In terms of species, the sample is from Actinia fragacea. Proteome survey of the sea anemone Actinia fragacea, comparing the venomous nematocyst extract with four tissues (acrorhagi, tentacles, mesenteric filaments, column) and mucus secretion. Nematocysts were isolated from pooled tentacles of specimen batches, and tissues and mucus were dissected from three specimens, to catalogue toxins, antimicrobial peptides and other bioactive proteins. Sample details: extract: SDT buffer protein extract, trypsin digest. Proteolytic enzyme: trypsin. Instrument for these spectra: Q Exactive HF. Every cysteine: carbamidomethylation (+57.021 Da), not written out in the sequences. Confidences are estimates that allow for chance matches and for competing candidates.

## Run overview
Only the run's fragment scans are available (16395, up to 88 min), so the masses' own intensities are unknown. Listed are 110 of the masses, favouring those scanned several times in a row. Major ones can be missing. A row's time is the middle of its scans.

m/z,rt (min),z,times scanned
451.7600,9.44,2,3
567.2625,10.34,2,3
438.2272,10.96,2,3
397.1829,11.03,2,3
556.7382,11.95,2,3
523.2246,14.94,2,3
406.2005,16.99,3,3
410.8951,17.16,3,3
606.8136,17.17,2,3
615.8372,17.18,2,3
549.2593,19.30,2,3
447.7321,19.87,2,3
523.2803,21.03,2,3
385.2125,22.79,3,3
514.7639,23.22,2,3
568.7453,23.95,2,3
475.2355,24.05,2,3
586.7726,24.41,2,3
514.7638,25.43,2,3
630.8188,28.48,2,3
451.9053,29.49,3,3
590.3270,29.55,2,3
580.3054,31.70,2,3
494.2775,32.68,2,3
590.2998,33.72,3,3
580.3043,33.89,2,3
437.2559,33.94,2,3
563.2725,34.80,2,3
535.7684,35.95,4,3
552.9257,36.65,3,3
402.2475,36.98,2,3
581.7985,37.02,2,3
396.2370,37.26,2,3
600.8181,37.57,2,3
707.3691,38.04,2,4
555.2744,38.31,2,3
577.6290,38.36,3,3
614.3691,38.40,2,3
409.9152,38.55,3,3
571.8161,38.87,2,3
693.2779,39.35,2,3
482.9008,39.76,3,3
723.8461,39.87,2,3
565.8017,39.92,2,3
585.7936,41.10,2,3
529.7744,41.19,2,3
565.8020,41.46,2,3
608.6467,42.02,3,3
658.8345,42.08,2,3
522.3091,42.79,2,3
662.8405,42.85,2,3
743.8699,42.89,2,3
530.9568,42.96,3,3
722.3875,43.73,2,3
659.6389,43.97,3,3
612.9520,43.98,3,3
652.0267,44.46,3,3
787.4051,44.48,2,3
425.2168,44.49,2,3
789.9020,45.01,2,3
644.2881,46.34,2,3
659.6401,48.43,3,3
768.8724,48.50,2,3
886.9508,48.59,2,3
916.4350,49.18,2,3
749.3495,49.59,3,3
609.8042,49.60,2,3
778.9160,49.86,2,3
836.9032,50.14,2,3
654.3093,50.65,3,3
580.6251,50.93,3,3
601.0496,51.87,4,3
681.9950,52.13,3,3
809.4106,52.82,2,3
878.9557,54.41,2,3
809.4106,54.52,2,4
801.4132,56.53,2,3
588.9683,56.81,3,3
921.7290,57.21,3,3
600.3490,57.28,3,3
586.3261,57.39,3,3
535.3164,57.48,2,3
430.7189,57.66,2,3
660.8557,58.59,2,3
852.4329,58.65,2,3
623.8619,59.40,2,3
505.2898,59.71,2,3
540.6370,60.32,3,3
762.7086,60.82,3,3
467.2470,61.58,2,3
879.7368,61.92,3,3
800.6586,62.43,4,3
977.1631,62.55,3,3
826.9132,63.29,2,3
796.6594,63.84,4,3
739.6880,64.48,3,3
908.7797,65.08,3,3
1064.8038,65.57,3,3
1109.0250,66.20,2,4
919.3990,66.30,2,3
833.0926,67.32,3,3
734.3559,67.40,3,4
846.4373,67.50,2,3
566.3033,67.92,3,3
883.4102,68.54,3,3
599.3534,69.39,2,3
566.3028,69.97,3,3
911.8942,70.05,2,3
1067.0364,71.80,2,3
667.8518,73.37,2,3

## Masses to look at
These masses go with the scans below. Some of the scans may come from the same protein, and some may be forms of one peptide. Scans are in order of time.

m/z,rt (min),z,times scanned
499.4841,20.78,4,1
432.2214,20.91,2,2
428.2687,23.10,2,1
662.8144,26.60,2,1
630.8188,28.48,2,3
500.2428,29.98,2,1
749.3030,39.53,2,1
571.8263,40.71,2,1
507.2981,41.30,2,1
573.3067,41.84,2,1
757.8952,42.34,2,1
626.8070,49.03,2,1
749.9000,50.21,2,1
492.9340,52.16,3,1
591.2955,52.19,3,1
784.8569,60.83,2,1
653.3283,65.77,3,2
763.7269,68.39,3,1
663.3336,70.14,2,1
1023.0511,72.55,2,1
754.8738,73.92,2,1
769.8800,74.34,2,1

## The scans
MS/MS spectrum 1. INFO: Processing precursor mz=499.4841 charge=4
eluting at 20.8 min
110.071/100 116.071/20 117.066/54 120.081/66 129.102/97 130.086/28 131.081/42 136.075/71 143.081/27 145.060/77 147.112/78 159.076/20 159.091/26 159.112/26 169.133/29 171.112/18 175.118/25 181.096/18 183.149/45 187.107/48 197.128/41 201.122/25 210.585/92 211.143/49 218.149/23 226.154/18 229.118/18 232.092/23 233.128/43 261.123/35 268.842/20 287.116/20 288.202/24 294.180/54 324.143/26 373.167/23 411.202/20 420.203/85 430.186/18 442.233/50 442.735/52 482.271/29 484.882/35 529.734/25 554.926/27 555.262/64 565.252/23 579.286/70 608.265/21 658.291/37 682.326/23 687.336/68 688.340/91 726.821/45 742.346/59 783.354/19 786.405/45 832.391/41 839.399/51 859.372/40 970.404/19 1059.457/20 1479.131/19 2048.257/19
Matched peaks: 110.071: imm H | 117.066: a_2 | 129.102: y_1-H2O | 130.086: y_1-NH3 | 145.060: b_2 | 147.112: y_1 | 159.091: imm W | 201.122: y_2-NH3 | 218.149: y_2 | 232.092: b_3 | 373.167: y_6^2 | 430.186: b_5 | 484.882: y_13^3 | 529.734: y_10^2 | 554.926: y_15^3 | 565.252: y_11^2 | 608.265: y_5 | 658.291: y_12^2 | 726.821: y_13^2 | 783.354: y_14^2 | 859.372: y_8 | 970.404: y_9-NH3
Match: SGSTPLHWAAQGGHTECAK
Certainty: 99%

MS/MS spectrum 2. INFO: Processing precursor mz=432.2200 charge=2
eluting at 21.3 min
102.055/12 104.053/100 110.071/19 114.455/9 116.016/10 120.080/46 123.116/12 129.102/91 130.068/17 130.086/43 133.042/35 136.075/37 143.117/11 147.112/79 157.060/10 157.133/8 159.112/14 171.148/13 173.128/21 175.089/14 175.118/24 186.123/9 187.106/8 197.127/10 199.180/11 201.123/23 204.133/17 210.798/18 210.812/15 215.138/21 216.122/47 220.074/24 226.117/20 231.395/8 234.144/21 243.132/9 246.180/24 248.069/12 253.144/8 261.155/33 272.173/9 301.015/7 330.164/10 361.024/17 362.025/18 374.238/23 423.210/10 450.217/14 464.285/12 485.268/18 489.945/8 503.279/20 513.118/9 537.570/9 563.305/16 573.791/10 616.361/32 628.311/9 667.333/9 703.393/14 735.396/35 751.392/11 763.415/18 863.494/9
Matched peaks: 102.055: imm E | 129.102: y_1-H2O | 130.086: y_1-NH3 | 133.042: a_1 | 147.112: y_1 | 186.123: y_2-H2O | 187.106: y_2-NH3 | 204.133: y_2 | 220.074: a_2 | 248.069: b_2 | 261.155: y_3 | 330.164: internal SLE | 374.238: y_4 | 423.210: prec-H2O^2 | 485.268: y_5-H2O | 503.279: y_5 | 616.361: y_6 | 703.393: y_7
Match: CSLELGGK
Certainty: 99%

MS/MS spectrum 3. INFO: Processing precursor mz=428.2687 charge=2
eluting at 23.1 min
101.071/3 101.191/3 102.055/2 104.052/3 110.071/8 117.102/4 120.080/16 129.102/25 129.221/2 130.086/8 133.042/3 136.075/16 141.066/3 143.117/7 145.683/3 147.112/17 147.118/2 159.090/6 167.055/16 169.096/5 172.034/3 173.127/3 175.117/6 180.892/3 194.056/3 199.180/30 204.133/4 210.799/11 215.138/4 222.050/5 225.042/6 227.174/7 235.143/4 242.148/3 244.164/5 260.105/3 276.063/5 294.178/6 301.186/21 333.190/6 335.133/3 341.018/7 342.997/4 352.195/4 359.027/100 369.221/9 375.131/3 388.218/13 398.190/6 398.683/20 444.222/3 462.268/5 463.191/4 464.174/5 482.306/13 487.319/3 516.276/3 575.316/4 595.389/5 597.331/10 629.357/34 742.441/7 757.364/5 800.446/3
Matched peaks: 101.071: imm Q | 129.102: y_1-H2O | 130.086: y_1-NH3 | 147.112: y_1 | 199.180: a_2 | 204.133: y_2 | 227.174: b_2 | 301.186: y_3 | 388.218: y_4 | 516.276: y_5 | 629.357: y_6 | 742.441: y_7
Match: IILQSPGK
Certainty: 99%

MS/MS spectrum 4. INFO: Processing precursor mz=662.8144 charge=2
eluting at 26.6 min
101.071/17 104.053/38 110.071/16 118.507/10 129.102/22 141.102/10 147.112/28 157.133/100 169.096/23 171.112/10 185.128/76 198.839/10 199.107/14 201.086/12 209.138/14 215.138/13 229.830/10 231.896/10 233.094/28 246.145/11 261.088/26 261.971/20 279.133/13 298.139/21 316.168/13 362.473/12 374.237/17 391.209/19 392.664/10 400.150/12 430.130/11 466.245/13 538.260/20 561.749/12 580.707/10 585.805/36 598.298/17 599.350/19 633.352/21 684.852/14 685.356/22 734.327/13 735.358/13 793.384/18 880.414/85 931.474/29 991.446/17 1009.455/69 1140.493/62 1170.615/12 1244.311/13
Matched peaks: 104.053: imm M | 129.102: y_1-H2O | 147.112: y_1 | 157.133: a_2 | 185.128: b_2 | 233.094: internal ME-CO | 261.088: internal ME | 316.168: b_3 | 374.237: y_3 | 561.749: y_10-H2O^2 | 633.352: y_6 | 793.384: y_7 | 880.414: y_8 | 991.446: y_9-H2O | 1009.455: y_9 | 1140.493: y_10
Match: AIMESCATSNLK
Certainty: 99%

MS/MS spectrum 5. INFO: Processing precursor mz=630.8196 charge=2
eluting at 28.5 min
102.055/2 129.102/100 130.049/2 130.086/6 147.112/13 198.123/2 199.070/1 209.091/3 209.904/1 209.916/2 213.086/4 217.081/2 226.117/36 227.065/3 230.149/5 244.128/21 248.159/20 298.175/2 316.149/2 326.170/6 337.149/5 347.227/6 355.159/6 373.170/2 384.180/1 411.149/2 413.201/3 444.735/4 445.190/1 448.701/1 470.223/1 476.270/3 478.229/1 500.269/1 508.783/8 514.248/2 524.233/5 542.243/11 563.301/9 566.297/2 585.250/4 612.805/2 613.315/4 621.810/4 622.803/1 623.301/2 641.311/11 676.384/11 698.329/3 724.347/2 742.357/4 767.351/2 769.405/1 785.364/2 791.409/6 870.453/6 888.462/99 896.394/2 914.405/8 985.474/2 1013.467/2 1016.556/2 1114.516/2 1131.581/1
Matched peaks: 102.055: imm E | 129.102: y_1-H2O | 130.086: y_1-NH3 | 147.112: y_1 | 199.070: a_2 | 217.081: internal TD | 227.065: b_2 | 230.149: internal KT | 244.128: internal DK | 316.149: internal DTV | 337.149: b_3-H2O | 347.227: y_3 | 355.159: b_3 | 444.735: y_8-H2O^2 | 448.701: b_8-H2O^2 | 508.783: y_9-H2O^2 | 563.301: y_5 | 566.297: y_10-H2O^2 | 585.250: b_5 | 621.810: prec-H2O^2 | 676.384: y_6 | 698.329: b_6 | 888.462: y_8-H2O | 896.394: b_8-H2O | 914.405: b_8 | 1016.556: y_9-H2O | 1114.516: b_10 | 1131.581: y_10-H2O
Match: [-17.0265]-QDKTEITDTVK
Certainty: 60%
Competing matches: [-17.0265]-QDKTEITDVTK 40%
The order of two neighbouring residues is in doubt.

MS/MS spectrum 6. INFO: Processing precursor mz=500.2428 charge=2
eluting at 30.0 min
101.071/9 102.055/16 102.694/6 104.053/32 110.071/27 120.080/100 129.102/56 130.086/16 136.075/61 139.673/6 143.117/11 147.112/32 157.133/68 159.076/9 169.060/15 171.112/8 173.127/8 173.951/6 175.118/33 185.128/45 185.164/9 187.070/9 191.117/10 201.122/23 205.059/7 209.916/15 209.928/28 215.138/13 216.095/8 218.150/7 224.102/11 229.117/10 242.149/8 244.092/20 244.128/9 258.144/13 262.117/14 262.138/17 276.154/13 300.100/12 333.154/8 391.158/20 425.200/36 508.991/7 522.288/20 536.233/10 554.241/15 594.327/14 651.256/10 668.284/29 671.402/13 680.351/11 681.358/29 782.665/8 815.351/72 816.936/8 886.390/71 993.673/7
Matched peaks: 102.055: imm E | 120.080: imm F | 129.102: y_1-H2O | 130.086: y_1-NH3 | 136.075: imm Y | 147.112: y_1 | 157.133: a_2 | 185.128: b_2 | 216.095: internal NE-CO | 244.092: internal NE | 244.128: y_2-H2O | 262.117: internal FN | 262.138: y_2 | 333.154: internal AFN | 391.158: internal FNE | 425.200: y_3 | 536.233: y_4-H2O | 554.241: y_4 | 651.256: y_5-NH3 | 668.284: y_5 | 815.351: y_6 | 886.390: y_7
Match: IAFNEYDK
Certainty: 99%

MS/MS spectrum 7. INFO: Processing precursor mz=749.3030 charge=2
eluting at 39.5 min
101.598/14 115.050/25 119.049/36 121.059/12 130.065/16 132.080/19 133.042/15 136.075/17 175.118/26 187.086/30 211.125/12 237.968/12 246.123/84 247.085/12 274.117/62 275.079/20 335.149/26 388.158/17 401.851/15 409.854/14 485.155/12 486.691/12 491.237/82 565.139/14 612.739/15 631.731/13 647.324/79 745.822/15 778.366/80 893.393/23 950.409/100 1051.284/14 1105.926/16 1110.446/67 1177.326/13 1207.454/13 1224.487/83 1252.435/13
Matched peaks: 133.042: imm C(cam) | 175.118: y_1 | 246.123: a_2 | 247.085: internal NC-CO | 274.117: b_2 | 275.079: internal NC | 335.149: y_2 | 388.158: b_3 | 491.237: y_4 | 612.739: y_11^2 | 647.324: y_6 | 778.366: y_7 | 893.393: y_8 | 950.409: y_9 | 1110.446: y_10 | 1207.454: y_11-NH3 | 1224.487: y_11
Match: SWNCGDMGVGVCR
Certainty: 99%

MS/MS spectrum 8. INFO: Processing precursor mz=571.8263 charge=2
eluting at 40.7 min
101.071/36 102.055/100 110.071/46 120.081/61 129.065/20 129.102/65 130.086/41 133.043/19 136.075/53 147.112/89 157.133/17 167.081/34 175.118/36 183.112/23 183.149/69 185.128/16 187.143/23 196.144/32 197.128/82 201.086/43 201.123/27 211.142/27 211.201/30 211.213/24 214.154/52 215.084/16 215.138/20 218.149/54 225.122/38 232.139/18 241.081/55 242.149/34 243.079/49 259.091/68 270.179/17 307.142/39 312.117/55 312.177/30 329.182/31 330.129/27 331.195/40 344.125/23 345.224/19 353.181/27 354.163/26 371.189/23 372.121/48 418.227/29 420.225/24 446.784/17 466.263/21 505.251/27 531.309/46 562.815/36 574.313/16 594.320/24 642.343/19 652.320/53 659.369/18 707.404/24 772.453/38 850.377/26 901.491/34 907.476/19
Matched peaks: 101.071: a_1 | 102.055: imm E | 129.102: y_1-H2O | 130.086: y_1-NH3 | 147.112: y_1 | 201.123: y_2-NH3 | 214.154: a_2 | 218.149: y_2 | 225.122: b_2-NH3 | 242.149: b_2 | 329.182: y_3-H2O | 353.181: b_3-H2O | 354.163: b_3-NH3 | 371.189: b_3 | 418.227: y_4 | 466.263: b_4-H2O | 531.309: y_5 | 562.815: prec-H2O^2 | 594.320: b_5-H2O | 642.343: y_6-NH3 | 659.369: y_6 | 707.404: b_6-H2O | 772.453: y_7 | 901.491: y_8 | 907.476: b_8-H2O
Match: QLELQLAEAK
Certainty: 99%

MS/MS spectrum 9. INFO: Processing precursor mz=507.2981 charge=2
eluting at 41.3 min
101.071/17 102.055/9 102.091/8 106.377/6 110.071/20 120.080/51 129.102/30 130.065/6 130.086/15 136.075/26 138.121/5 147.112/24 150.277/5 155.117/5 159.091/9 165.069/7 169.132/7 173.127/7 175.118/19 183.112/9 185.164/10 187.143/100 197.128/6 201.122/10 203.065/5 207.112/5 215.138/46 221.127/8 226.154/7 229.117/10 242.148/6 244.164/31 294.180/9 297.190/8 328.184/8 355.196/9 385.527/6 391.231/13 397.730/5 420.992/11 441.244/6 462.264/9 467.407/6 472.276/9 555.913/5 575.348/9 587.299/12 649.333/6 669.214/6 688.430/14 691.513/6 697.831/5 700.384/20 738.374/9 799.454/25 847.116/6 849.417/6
Matched peaks: 102.055: imm E | 129.102: y_1-H2O | 130.086: y_1-NH3 | 147.112: y_1 | 187.143: a_2 | 197.128: b_2-H2O | 201.122: internal LD-CO | 215.138: b_2 | 226.154: y_2-H2O | 229.117: internal LD | 244.164: y_2 | 328.184: internal VLD | 355.196: y_3-H2O | 472.276: y_4 | 587.299: y_5 | 700.384: y_6 | 799.454: y_7
Match: TLVLDVEPK
Certainty: 99%

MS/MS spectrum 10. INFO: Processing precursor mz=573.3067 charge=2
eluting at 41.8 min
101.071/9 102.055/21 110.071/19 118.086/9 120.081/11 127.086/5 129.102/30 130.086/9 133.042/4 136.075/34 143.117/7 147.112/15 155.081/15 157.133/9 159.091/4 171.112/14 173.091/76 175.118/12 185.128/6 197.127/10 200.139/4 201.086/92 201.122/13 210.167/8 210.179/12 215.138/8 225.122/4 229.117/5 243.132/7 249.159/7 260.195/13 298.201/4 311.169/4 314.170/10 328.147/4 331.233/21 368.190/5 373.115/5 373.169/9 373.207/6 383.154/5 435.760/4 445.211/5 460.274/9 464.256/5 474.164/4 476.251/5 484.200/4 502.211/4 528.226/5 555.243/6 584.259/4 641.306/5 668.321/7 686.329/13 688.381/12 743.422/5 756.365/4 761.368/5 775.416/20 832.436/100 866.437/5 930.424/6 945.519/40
Matched peaks: 102.055: imm E | 129.102: y_1-H2O | 130.086: y_1-NH3 | 143.117: internal IG-CO | 147.112: y_1 | 157.133: internal AL-CO | 171.112: internal IG | 173.091: a_2 | 185.128: internal AL | 201.086: b_2 | 201.122: internal DL-CO | 215.138: internal EI-CO | 225.122: internal EI-H2O | 229.117: internal DL | 243.132: internal EI | 260.195: y_2 | 314.170: b_3 | 331.233: y_3 | 373.169: internal IGSD | 460.274: y_4 | 464.256: y_9-H2O^2 | 555.243: b_6-H2O | 668.321: b_7-H2O | 686.329: b_7 | 688.381: y_6 | 775.416: y_7 | 832.436: y_8 | 945.519: y_9
Match: AEIGSDLEALK
Certainty: 99%

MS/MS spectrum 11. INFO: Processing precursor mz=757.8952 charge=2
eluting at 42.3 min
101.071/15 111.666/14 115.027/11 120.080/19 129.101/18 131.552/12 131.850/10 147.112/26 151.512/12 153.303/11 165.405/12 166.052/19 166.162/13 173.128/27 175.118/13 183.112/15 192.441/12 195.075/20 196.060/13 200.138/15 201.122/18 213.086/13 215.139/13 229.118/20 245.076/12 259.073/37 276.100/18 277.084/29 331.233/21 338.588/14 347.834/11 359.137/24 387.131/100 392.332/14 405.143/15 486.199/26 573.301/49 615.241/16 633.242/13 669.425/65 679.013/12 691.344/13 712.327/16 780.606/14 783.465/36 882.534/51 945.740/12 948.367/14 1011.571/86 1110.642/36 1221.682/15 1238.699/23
Matched peaks: 101.071: imm Q | 129.101: y_1-H2O | 147.112: y_1 | 200.138: y_2-H2O | 201.122: y_2-NH3 | 213.086: b_2-CH4SO | 229.118: internal VE | 259.073: b_2-H2O | 276.100: internal M[+15.9949]Q | 277.084: b_2 | 331.233: y_3 | 387.131: b_3-H2O | 405.143: b_3 | 486.199: b_4-H2O | 615.241: b_5-H2O | 633.242: b_5 | 669.425: y_6 | 783.465: y_7 | 882.534: y_8 | 1011.571: y_9 | 1110.642: y_10 | 1221.682: y_11-NH3 | 1238.699: y_11
Match: EM[+15.9949]QVEVNPQLLAK
Certainty: 99%

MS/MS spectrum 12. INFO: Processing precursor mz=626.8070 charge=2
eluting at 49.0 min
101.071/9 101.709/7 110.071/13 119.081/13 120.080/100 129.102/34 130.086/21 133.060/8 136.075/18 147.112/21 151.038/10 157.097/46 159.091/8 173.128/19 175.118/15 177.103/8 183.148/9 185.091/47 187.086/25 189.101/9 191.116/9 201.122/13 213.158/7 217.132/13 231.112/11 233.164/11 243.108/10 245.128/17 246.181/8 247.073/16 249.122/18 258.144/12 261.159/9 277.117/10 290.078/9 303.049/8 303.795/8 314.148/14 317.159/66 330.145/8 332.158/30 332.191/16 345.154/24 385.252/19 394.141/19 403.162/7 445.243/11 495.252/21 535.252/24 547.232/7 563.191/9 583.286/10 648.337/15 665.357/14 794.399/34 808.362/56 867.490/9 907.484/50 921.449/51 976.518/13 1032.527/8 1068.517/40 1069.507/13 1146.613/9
Matched peaks: 120.080: imm F | 129.102: y_1-H2O | 130.086: y_1-NH3 | 147.112: y_1 | 157.097: a_2 | 185.091: b_2 | 217.132: internal PF-CO | 233.164: internal FL-CO | 245.128: internal PF | 246.181: y_2 | 261.159: internal FL | 290.078: internal CE | 314.148: b_3-H2O | 332.158: b_3 | 403.162: internal ICE | 445.243: b_4 | 535.252: y_4 | 547.232: internal LCIC | 563.191: internal CICE | 583.286: y_9^2 | 648.337: y_5 | 808.362: y_6 | 921.449: y_7 | 1068.517: y_8
Match: SPFLCICEVK
Certainty: 99%

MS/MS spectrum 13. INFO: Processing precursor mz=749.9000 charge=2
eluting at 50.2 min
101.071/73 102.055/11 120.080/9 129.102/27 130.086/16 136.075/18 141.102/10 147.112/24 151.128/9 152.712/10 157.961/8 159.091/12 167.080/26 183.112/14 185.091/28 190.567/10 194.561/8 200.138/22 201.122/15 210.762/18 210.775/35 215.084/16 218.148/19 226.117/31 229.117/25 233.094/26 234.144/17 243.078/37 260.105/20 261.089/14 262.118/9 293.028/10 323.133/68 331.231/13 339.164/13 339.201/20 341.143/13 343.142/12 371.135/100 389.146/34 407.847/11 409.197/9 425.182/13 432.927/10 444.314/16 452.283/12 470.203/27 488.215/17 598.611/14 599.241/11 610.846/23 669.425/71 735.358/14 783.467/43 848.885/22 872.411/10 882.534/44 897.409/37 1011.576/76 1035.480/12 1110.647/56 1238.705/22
Against scan 11, the neutral mass is about 15.99 Da lighter. Shared peaks include scan 11's y_1, y_3, y_6, y_7, y_8, y_9, y_10 and y_11. Moved by the same mass: scan 11's b_2 to 261.089, b_3 to 389.146.
Matched peaks: 101.071: imm Q | 102.055: a_1 | 129.102: y_1-H2O | 130.086: y_1-NH3 | 147.112: y_1 | 200.138: y_2-H2O | 201.122: y_2-NH3 | 218.148: y_2 | 226.117: internal PQ | 229.117: internal VE | 233.094: a_2 | 243.078: b_2-H2O | 260.105: internal MQ | 261.089: b_2 | 331.231: y_3 | 339.201: internal PQL | 371.135: b_3-H2O | 389.146: b_3 | 444.314: y_4 | 452.283: internal PQLL | 470.203: b_4-H2O | 488.215: b_4 | 599.241: b_5-H2O | 610.846: y_11-H2O^2 | 669.425: y_6 | 783.467: y_7 | 882.534: y_8 | 1011.576: y_9 | 1110.647: y_10 | 1238.705: y_11
Match: EMQVEVNPQLLAK
Certainty: 99%

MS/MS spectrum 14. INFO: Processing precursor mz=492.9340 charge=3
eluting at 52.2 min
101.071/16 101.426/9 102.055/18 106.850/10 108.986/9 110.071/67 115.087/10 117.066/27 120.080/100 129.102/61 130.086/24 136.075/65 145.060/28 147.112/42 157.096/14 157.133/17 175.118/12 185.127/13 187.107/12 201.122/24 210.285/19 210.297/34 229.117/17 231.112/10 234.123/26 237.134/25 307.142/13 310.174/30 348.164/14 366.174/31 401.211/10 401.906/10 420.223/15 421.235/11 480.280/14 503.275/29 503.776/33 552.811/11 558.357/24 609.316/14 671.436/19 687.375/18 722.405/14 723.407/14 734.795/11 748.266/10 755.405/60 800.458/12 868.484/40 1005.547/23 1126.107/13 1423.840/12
Matched peaks: 101.071: imm Q | 102.055: imm E | 110.071: imm H | 117.066: a_2 | 120.080: imm F | 129.102: y_1-H2O | 130.086: y_1-NH3 | 136.075: imm Y | 145.060: b_2 | 147.112: y_1 | 157.096: internal GV | 201.122: internal VE-CO | 229.117: internal VE | 237.134: internal VH | 310.174: y_2 | 348.164: internal EVH-H2O | 366.174: internal EVH | 420.223: y_3-H2O | 503.275: y_8^2 | 503.776: y_8^2 iso1 | 552.811: y_9^2 | 755.405: y_6 | 868.484: y_7 | 1005.547: y_8
Match: SGVEVHLGFLQYK
Certainty: 99%

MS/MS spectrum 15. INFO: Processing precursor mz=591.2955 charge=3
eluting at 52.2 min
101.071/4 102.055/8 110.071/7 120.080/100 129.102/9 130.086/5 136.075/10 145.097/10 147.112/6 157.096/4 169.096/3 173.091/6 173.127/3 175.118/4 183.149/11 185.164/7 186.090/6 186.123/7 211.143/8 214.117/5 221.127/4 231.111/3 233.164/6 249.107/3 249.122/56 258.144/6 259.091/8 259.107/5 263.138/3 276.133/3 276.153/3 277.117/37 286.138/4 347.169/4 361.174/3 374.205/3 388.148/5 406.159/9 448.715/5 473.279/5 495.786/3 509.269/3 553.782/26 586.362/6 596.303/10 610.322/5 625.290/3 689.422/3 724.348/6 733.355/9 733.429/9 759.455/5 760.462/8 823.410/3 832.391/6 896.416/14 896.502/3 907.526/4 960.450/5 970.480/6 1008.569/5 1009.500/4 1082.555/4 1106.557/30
Matched peaks: 101.071: imm Q | 102.055: imm E | 110.071: imm H | 120.080: imm F | 129.102: y_1-H2O | 130.086: y_1-NH3 | 136.075: imm Y | 147.112: y_1 | 183.149: internal LP-CO | 211.143: internal LP | 249.122: a_2 | 258.144: y_2-NH3 | 259.091: internal EE | 259.107: b_2-H2O | 277.117: b_2 | 374.205: internal PIY | 388.148: b_3-H2O | 406.159: b_3 | 448.715: y_7^2 | 509.269: y_4 | 553.782: y_9^2 | 596.303: y_5 | 610.322: y_10^2 | 733.355: y_6 | 896.416: y_7 | 1009.500: y_8 | 1106.557: y_9
Match: FEEFLPIYHSAYQK
Certainty: 99%

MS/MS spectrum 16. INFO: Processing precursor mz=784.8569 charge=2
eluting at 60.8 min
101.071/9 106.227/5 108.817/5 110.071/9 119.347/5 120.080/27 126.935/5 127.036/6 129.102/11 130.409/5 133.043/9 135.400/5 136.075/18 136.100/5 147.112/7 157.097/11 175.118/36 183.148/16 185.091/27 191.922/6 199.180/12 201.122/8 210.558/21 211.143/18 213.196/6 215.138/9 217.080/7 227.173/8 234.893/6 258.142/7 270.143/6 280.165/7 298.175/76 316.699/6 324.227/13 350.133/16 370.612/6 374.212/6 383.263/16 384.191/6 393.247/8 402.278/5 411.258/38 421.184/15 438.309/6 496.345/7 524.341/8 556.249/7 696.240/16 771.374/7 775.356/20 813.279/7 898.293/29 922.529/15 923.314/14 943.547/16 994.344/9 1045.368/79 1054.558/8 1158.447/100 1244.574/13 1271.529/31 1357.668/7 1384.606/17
Matched peaks: 120.080: imm F | 133.043: imm C(cam) | 157.097: a_2 | 175.118: y_1 | 183.148: internal PL-CO | 185.091: b_2 | 199.180: internal LI-CO | 211.143: internal PL | 227.173: internal LI | 280.165: b_3-H2O | 298.175: b_3 | 324.227: internal PLI | 350.133: internal FSD | 383.263: a_4 | 393.247: b_4-H2O | 411.258: b_4 | 421.184: y_3 | 496.345: a_5 | 524.341: b_5 | 696.240: y_5 | 898.293: y_7 | 1045.368: y_8 | 1158.447: y_9 | 1271.529: y_10 | 1384.606: y_11
Match: SPLIIFSDCDMDR
Certainty: 99%

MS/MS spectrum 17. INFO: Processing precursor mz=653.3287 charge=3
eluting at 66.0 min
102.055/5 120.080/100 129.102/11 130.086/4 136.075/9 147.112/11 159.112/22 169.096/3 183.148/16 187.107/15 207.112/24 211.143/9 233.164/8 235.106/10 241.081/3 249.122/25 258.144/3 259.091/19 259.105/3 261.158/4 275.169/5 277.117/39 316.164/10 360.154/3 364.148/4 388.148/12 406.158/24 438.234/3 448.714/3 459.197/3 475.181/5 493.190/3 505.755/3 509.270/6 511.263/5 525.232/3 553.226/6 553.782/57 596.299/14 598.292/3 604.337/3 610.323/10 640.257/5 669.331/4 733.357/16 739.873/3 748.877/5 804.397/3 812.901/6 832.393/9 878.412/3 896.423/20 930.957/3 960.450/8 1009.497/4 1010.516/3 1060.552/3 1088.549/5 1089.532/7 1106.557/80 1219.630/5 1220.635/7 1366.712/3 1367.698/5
Relative to scan 15, this peptide measures about 186.10 Da heavier. The peaks in common include scan 15's y_5, y_6, y_7, y_7^2, y_8, y_9, y_9^2 and y_10^2.
Matched peaks: 102.055: imm E | 120.080: imm F | 129.102: y_1-H2O | 130.086: y_1-NH3 | 136.075: imm Y | 147.112: y_1 | 159.112: a_2 | 169.096: b_2-H2O | 183.148: internal LP-CO | 187.107: b_2 | 207.112: internal SF-CO | 211.143: internal LP | 233.164: internal FL-CO | 235.106: internal SF | 241.081: internal EE-H2O | 249.122: internal FE-CO | 258.144: y_2-NH3 | 259.091: internal EE | 259.105: internal FE-H2O | 261.158: internal FL | 275.169: y_2 | 277.117: internal FE | 316.164: b_3-H2O | 364.148: internal SFE | 388.148: internal FEE-H2O | 406.158: internal FEE | 438.234: y_3 | 448.714: y_7^2 | 459.197: internal YHSA | 493.190: internal SFEE | 509.270: y_4 | 511.263: internal PIYH | 553.226: internal FEEF | 553.782: y_9^2 | 596.299: y_5 | 598.292: internal PIYHS | 610.323: y_10^2 | 669.331: internal PIYHSA | 733.357: y_6 | 739.873: y_12-NH3^2 | 812.901: y_13^2 | 878.412: y_7-H2O | 896.423: y_7 | 1009.497: y_8 | 1088.549: y_9-H2O | 1089.532: y_9-NH3 | 1106.557: y_9 | 1219.630: y_10 | 1220.635: y_10 iso1 | 1366.712: y_11
Match: VSFEEFLPIYHSAYQK
Certainty: 99%

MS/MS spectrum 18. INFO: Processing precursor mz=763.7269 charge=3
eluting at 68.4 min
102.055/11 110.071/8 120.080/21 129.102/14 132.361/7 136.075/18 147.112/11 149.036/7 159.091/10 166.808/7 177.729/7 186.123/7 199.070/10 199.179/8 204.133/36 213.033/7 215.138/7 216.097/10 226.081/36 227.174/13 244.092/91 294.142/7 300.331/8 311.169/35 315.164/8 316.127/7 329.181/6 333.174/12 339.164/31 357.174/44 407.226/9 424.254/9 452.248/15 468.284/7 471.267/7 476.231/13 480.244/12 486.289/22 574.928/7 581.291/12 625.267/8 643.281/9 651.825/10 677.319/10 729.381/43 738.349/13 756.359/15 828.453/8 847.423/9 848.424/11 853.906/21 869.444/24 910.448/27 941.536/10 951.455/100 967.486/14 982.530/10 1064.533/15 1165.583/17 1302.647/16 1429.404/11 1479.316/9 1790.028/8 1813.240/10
Matched peaks: 102.055: a_1 | 110.071: imm H | 120.080: imm F | 129.102: y_1-H2O | 147.112: y_1 | 186.123: y_2-H2O | 199.179: internal II-CO | 204.133: y_2 | 215.138: internal TI | 216.097: a_2 | 226.081: b_2-H2O | 227.174: internal II | 244.092: b_2 | 315.164: y_3-H2O | 329.181: a_3 | 333.174: y_3 | 339.164: b_3-H2O | 357.174: b_3 | 452.248: b_4-H2O | 476.231: y_8^2 | 480.244: y_4 | 581.291: y_5 | 651.825: y_11^2 | 853.906: y_14^2 | 910.448: y_15^2 | 951.455: y_8 | 1064.533: y_9 | 1165.583: y_10 | 1302.647: y_11
Match: ENIILFEQHTIPCLTFEGK
Certainty: 99%

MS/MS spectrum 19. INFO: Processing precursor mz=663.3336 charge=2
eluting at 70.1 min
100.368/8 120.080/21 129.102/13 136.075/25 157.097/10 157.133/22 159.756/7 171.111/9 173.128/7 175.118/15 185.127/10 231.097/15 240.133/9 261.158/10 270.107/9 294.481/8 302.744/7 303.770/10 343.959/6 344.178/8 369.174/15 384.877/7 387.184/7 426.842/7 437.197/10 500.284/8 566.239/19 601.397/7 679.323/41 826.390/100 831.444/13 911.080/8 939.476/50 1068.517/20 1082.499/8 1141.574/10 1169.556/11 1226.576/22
Matched peaks: 120.080: imm F | 129.102: a_2 | 157.097: b_2 | 175.118: y_1 | 231.097: internal TE | 240.133: b_3-H2O | 261.158: internal IF | 344.178: internal TEI | 369.174: b_4-H2O | 387.184: b_4 | 437.197: y_3 | 566.239: y_4 | 679.323: y_5 | 826.390: y_6 | 939.476: y_7 | 1068.517: y_8 | 1169.556: y_9 | 1226.576: y_10
Match: VGTEIFLEMMR
Certainty: 99%

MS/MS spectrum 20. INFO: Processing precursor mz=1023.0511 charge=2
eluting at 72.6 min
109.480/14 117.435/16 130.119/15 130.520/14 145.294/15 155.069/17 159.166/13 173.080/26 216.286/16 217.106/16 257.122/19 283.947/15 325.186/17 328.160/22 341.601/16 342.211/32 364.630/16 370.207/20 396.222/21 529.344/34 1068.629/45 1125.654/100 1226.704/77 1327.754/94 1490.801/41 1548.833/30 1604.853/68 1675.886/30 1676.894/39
Matched peaks: 257.122: internal GGAA | 342.211: a_5 | 370.207: b_5 | 529.344: y_4 | 1068.629: y_9 | 1125.654: y_10 | 1226.704: y_11 | 1327.754: y_12 | 1490.801: y_13 | 1604.853: y_15 | 1675.886: y_16 | 1676.894: y_16 iso1
Match: ALGGAAGGYTTGPSELIQILR
Certainty: 90%

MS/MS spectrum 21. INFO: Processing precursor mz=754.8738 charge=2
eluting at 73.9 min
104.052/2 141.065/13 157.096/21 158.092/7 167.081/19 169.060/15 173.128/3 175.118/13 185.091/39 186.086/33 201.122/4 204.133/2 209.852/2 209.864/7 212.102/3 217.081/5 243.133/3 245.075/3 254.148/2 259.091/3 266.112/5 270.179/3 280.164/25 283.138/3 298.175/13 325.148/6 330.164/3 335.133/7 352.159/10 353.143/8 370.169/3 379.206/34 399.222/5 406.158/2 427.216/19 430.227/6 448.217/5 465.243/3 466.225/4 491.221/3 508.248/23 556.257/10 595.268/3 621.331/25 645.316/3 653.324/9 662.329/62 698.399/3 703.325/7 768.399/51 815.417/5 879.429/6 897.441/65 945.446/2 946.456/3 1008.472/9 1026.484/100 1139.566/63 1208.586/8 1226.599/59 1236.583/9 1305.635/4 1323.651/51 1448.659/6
Matched peaks: 157.096: internal PS-CO | 158.092: a_2 | 167.081: internal PS-H2O | 169.060: b_2-NH3 | 173.128: internal SL-CO | 175.118: y_1 | 185.091: internal PS | 186.086: b_2 | 201.122: internal SL | 212.102: internal NP | 243.133: internal LE | 259.091: internal EE | 266.112: b_3-NH3 | 280.164: internal PSL-H2O | 283.138: b_3 | 298.175: internal PSL | 330.164: internal SLE | 352.159: b_4-H2O | 353.143: b_4-NH3 | 370.169: b_4 | 379.206: y_3 | 406.158: internal EEF | 427.216: internal PSLE | 465.243: b_5-H2O | 466.225: b_5-NH3 | 491.221: y_4-NH3 | 508.248: y_4 | 556.257: internal PSLEE | 595.268: b_6-NH3 | 621.331: y_5 | 653.324: y_11-H2O^2 | 662.329: y_11^2 | 703.325: internal PSLEEF | 768.399: y_6 | 879.429: y_7-H2O | 897.441: y_7 | 1008.472: y_8-H2O | 1026.484: y_8 | 1139.566: y_9 | 1208.586: y_10-H2O | 1226.599: y_10 | 1305.635: y_11-H2O | 1323.651: y_11
Match: ANPSLEEFIEGFR
Certainty: 99%
Likely interfering peptide: DEGWLAEHMMIMGLTNPEGK (3+, m/z 753.68): 204.133: y_2 | 245.075: b_2 | 430.227: y_4 | 645.316: y_6 | 815.417: y_8 | 946.456: y_9

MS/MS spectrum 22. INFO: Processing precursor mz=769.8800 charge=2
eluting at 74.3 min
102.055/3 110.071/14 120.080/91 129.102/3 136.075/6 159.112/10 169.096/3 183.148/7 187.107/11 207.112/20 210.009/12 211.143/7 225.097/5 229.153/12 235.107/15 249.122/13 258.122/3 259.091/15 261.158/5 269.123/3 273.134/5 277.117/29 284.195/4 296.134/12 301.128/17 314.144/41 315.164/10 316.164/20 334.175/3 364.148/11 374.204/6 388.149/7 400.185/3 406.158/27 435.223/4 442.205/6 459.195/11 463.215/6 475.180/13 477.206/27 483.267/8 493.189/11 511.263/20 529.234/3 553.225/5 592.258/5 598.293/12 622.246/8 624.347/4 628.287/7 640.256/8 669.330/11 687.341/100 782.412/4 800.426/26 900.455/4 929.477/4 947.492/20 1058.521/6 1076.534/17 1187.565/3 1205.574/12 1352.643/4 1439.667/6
Relative to scan 17, the neutral mass is about 419.22 Da lighter. The peaks in common include scan 17's b_2. Moved by the same mass: that scan's y_6 to 314.144 (y_3 here), y_7 to 477.206 (y_4 here), y_9 to 687.341 (y_6 here), y_10 to 800.426 (y_7 here), y_11 to 947.492 (y_8 here).
Matched peaks: 102.055: imm E | 110.071: imm H | 120.080: imm F | 136.075: imm Y | 159.112: a_2 | 169.096: b_2-H2O | 183.148: internal LP-CO | 187.107: b_2 | 207.112: internal SF-CO | 211.143: internal LP | 225.097: internal HS | 235.107: internal SF | 249.122: internal FE-CO | 259.091: internal EE | 261.158: internal FL | 273.134: internal YH-CO | 277.117: internal FE | 296.134: y_3-H2O | 301.128: internal YH | 314.144: y_3 | 316.164: b_3-H2O | 334.175: b_3 | 364.148: internal SFE | 374.204: internal PIY | 388.149: internal FEE-H2O | 406.158: internal FEE | 435.223: a_4 | 459.195: y_4-H2O | 463.215: b_4 | 477.206: y_4 | 493.189: internal SFEE | 511.263: internal PIYH | 553.225: internal FEEF | 592.258: b_5 | 598.293: internal PIYHS | 669.330: y_6-H2O | 687.341: y_6 | 782.412: y_7-H2O | 800.426: y_7 | 929.477: y_8-H2O | 947.492: y_8 | 1058.521: y_9-H2O | 1076.534: y_9 | 1187.565: y_10-H2O | 1205.574: y_10 | 1352.643: y_11 | 1439.667: y_12
Match: VSFEEFLPIYHSA
Certainty: 99%

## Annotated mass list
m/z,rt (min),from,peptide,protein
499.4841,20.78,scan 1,SGSTPLHWAAQGGHTECAK,Osteoclast-stimulating factor 1 (A0A6P8I444)
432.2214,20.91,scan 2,CSLELGGK,10-formyltetrahydrofolate dehydrogenase (A0A6P8IXC6)
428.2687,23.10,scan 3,IILQSPGK,UDP-N-acetylglucosamine diphosphorylase (A0A6P8J369)
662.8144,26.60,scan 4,AIMESCATSNLK,10-formyltetrahydrofolate dehydrogenase (A0A6P8IXC6)
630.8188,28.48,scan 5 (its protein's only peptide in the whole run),[-17.0265]-QDKTEITDTVK (uncertain),"Battenin (A0A6P8HN51), if the peptide is right (rests on one peptide)"
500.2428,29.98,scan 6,IAFNEYDK,Phosphomannomutase (A0A6P8HNG2)
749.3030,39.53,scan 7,SWNCGDMGVGVCR,Peptidyl-glycine alpha-amidating monooxygenase B-like isoform X1 (A0A6P8HEP5)
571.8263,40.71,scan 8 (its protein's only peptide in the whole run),QLELQLAEAK,Alpha-taxilin-like (A0A6P8GYW7) (rests on one peptide)
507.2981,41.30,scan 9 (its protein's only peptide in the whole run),TLVLDVEPK,RING-type E3 ubiquitin transferase (A0A6P8I7J7) (rests on one peptide)
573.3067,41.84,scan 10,AEIGSDLEALK,"Cytochrome c oxidase subunit 4 isoform 1, mitochondrial-like (A0A6P8I3G1)"
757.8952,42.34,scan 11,EM[+15.9949]QVEVNPQLLAK,Uncharacterized protein LOC116307431 (A0A6P8J1S5)
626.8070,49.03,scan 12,SPFLCICEVK,Adipose-secreted signaling protein (A0A6P8IVK1)
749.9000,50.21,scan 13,EMQVEVNPQLLAK,Uncharacterized protein LOC116307431 (A0A6P8J1S5)
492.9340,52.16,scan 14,SGVEVHLGFLQYK,Adipose-secreted signaling protein (A0A6P8IVK1)
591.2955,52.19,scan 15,FEEFLPIYHSAYQK,Myosin-2 essential light chain-like (A0A6P8I212)
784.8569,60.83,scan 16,SPLIIFSDCDMDR,10-formyltetrahydrofolate dehydrogenase (A0A6P8IXC6)
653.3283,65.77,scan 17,VSFEEFLPIYHSAYQK,Myosin-2 essential light chain-like (A0A6P8I212)
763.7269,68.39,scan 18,ENIILFEQHTIPCLTFEGK,UDP-N-acetylglucosamine diphosphorylase (A0A6P8J369)
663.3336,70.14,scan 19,VGTEIFLEMMR,Uncharacterized protein LOC116307431 (A0A6P8J1S5)
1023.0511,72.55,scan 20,ALGGAAGGYTTGPSELIQILR,"2-amino-3-ketobutyrate coenzyme A ligase, mitochondrial (A0A6P8J2K4)"
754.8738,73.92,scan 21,ANPSLEEFIEGFR,Myosin-2 essential light chain-like (A0A6P8I212)
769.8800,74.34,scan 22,VSFEEFLPIYHSA,Myosin-2 essential light chain-like (A0A6P8I212)

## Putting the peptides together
- Scans 2, 4 and 16: 3 peptides of 10-formyltetrahydrofolate dehydrogenase (LOC116305890, A0A6P8IXC6, Actinia tenebrosa). These scans cover residues 681-692 and 694-714 of its 926 residues.
- Scans 3 and 18: 2 peptides of UDP-N-acetylglucosamine diphosphorylase (LOC116307866, A0A6P8J369, Actinia tenebrosa). These scans cover residues 210-236 of its 529 residues.
- Scans 11, 13 and 19: 2 peptides of Uncharacterized protein LOC116307431 (LOC116307431, A0A6P8J1S5, Actinia tenebrosa). These scans cover residues 143-166 of its 182 residues.
- Scans 12 and 14: 2 peptides of Adipose-secreted signaling protein (LOC116304549, A0A6P8IVK1, Actinia tenebrosa). These scans cover residues 43-55 and 78-87 of its 166 residues.
- Scans 15, 17, 21 and 22: 4 peptides of Myosin-2 essential light chain-like (LOC116297489, A0A6P8I212, Actinia tenebrosa). These scans cover residues 60-75 and 77-89 of its 146 residues.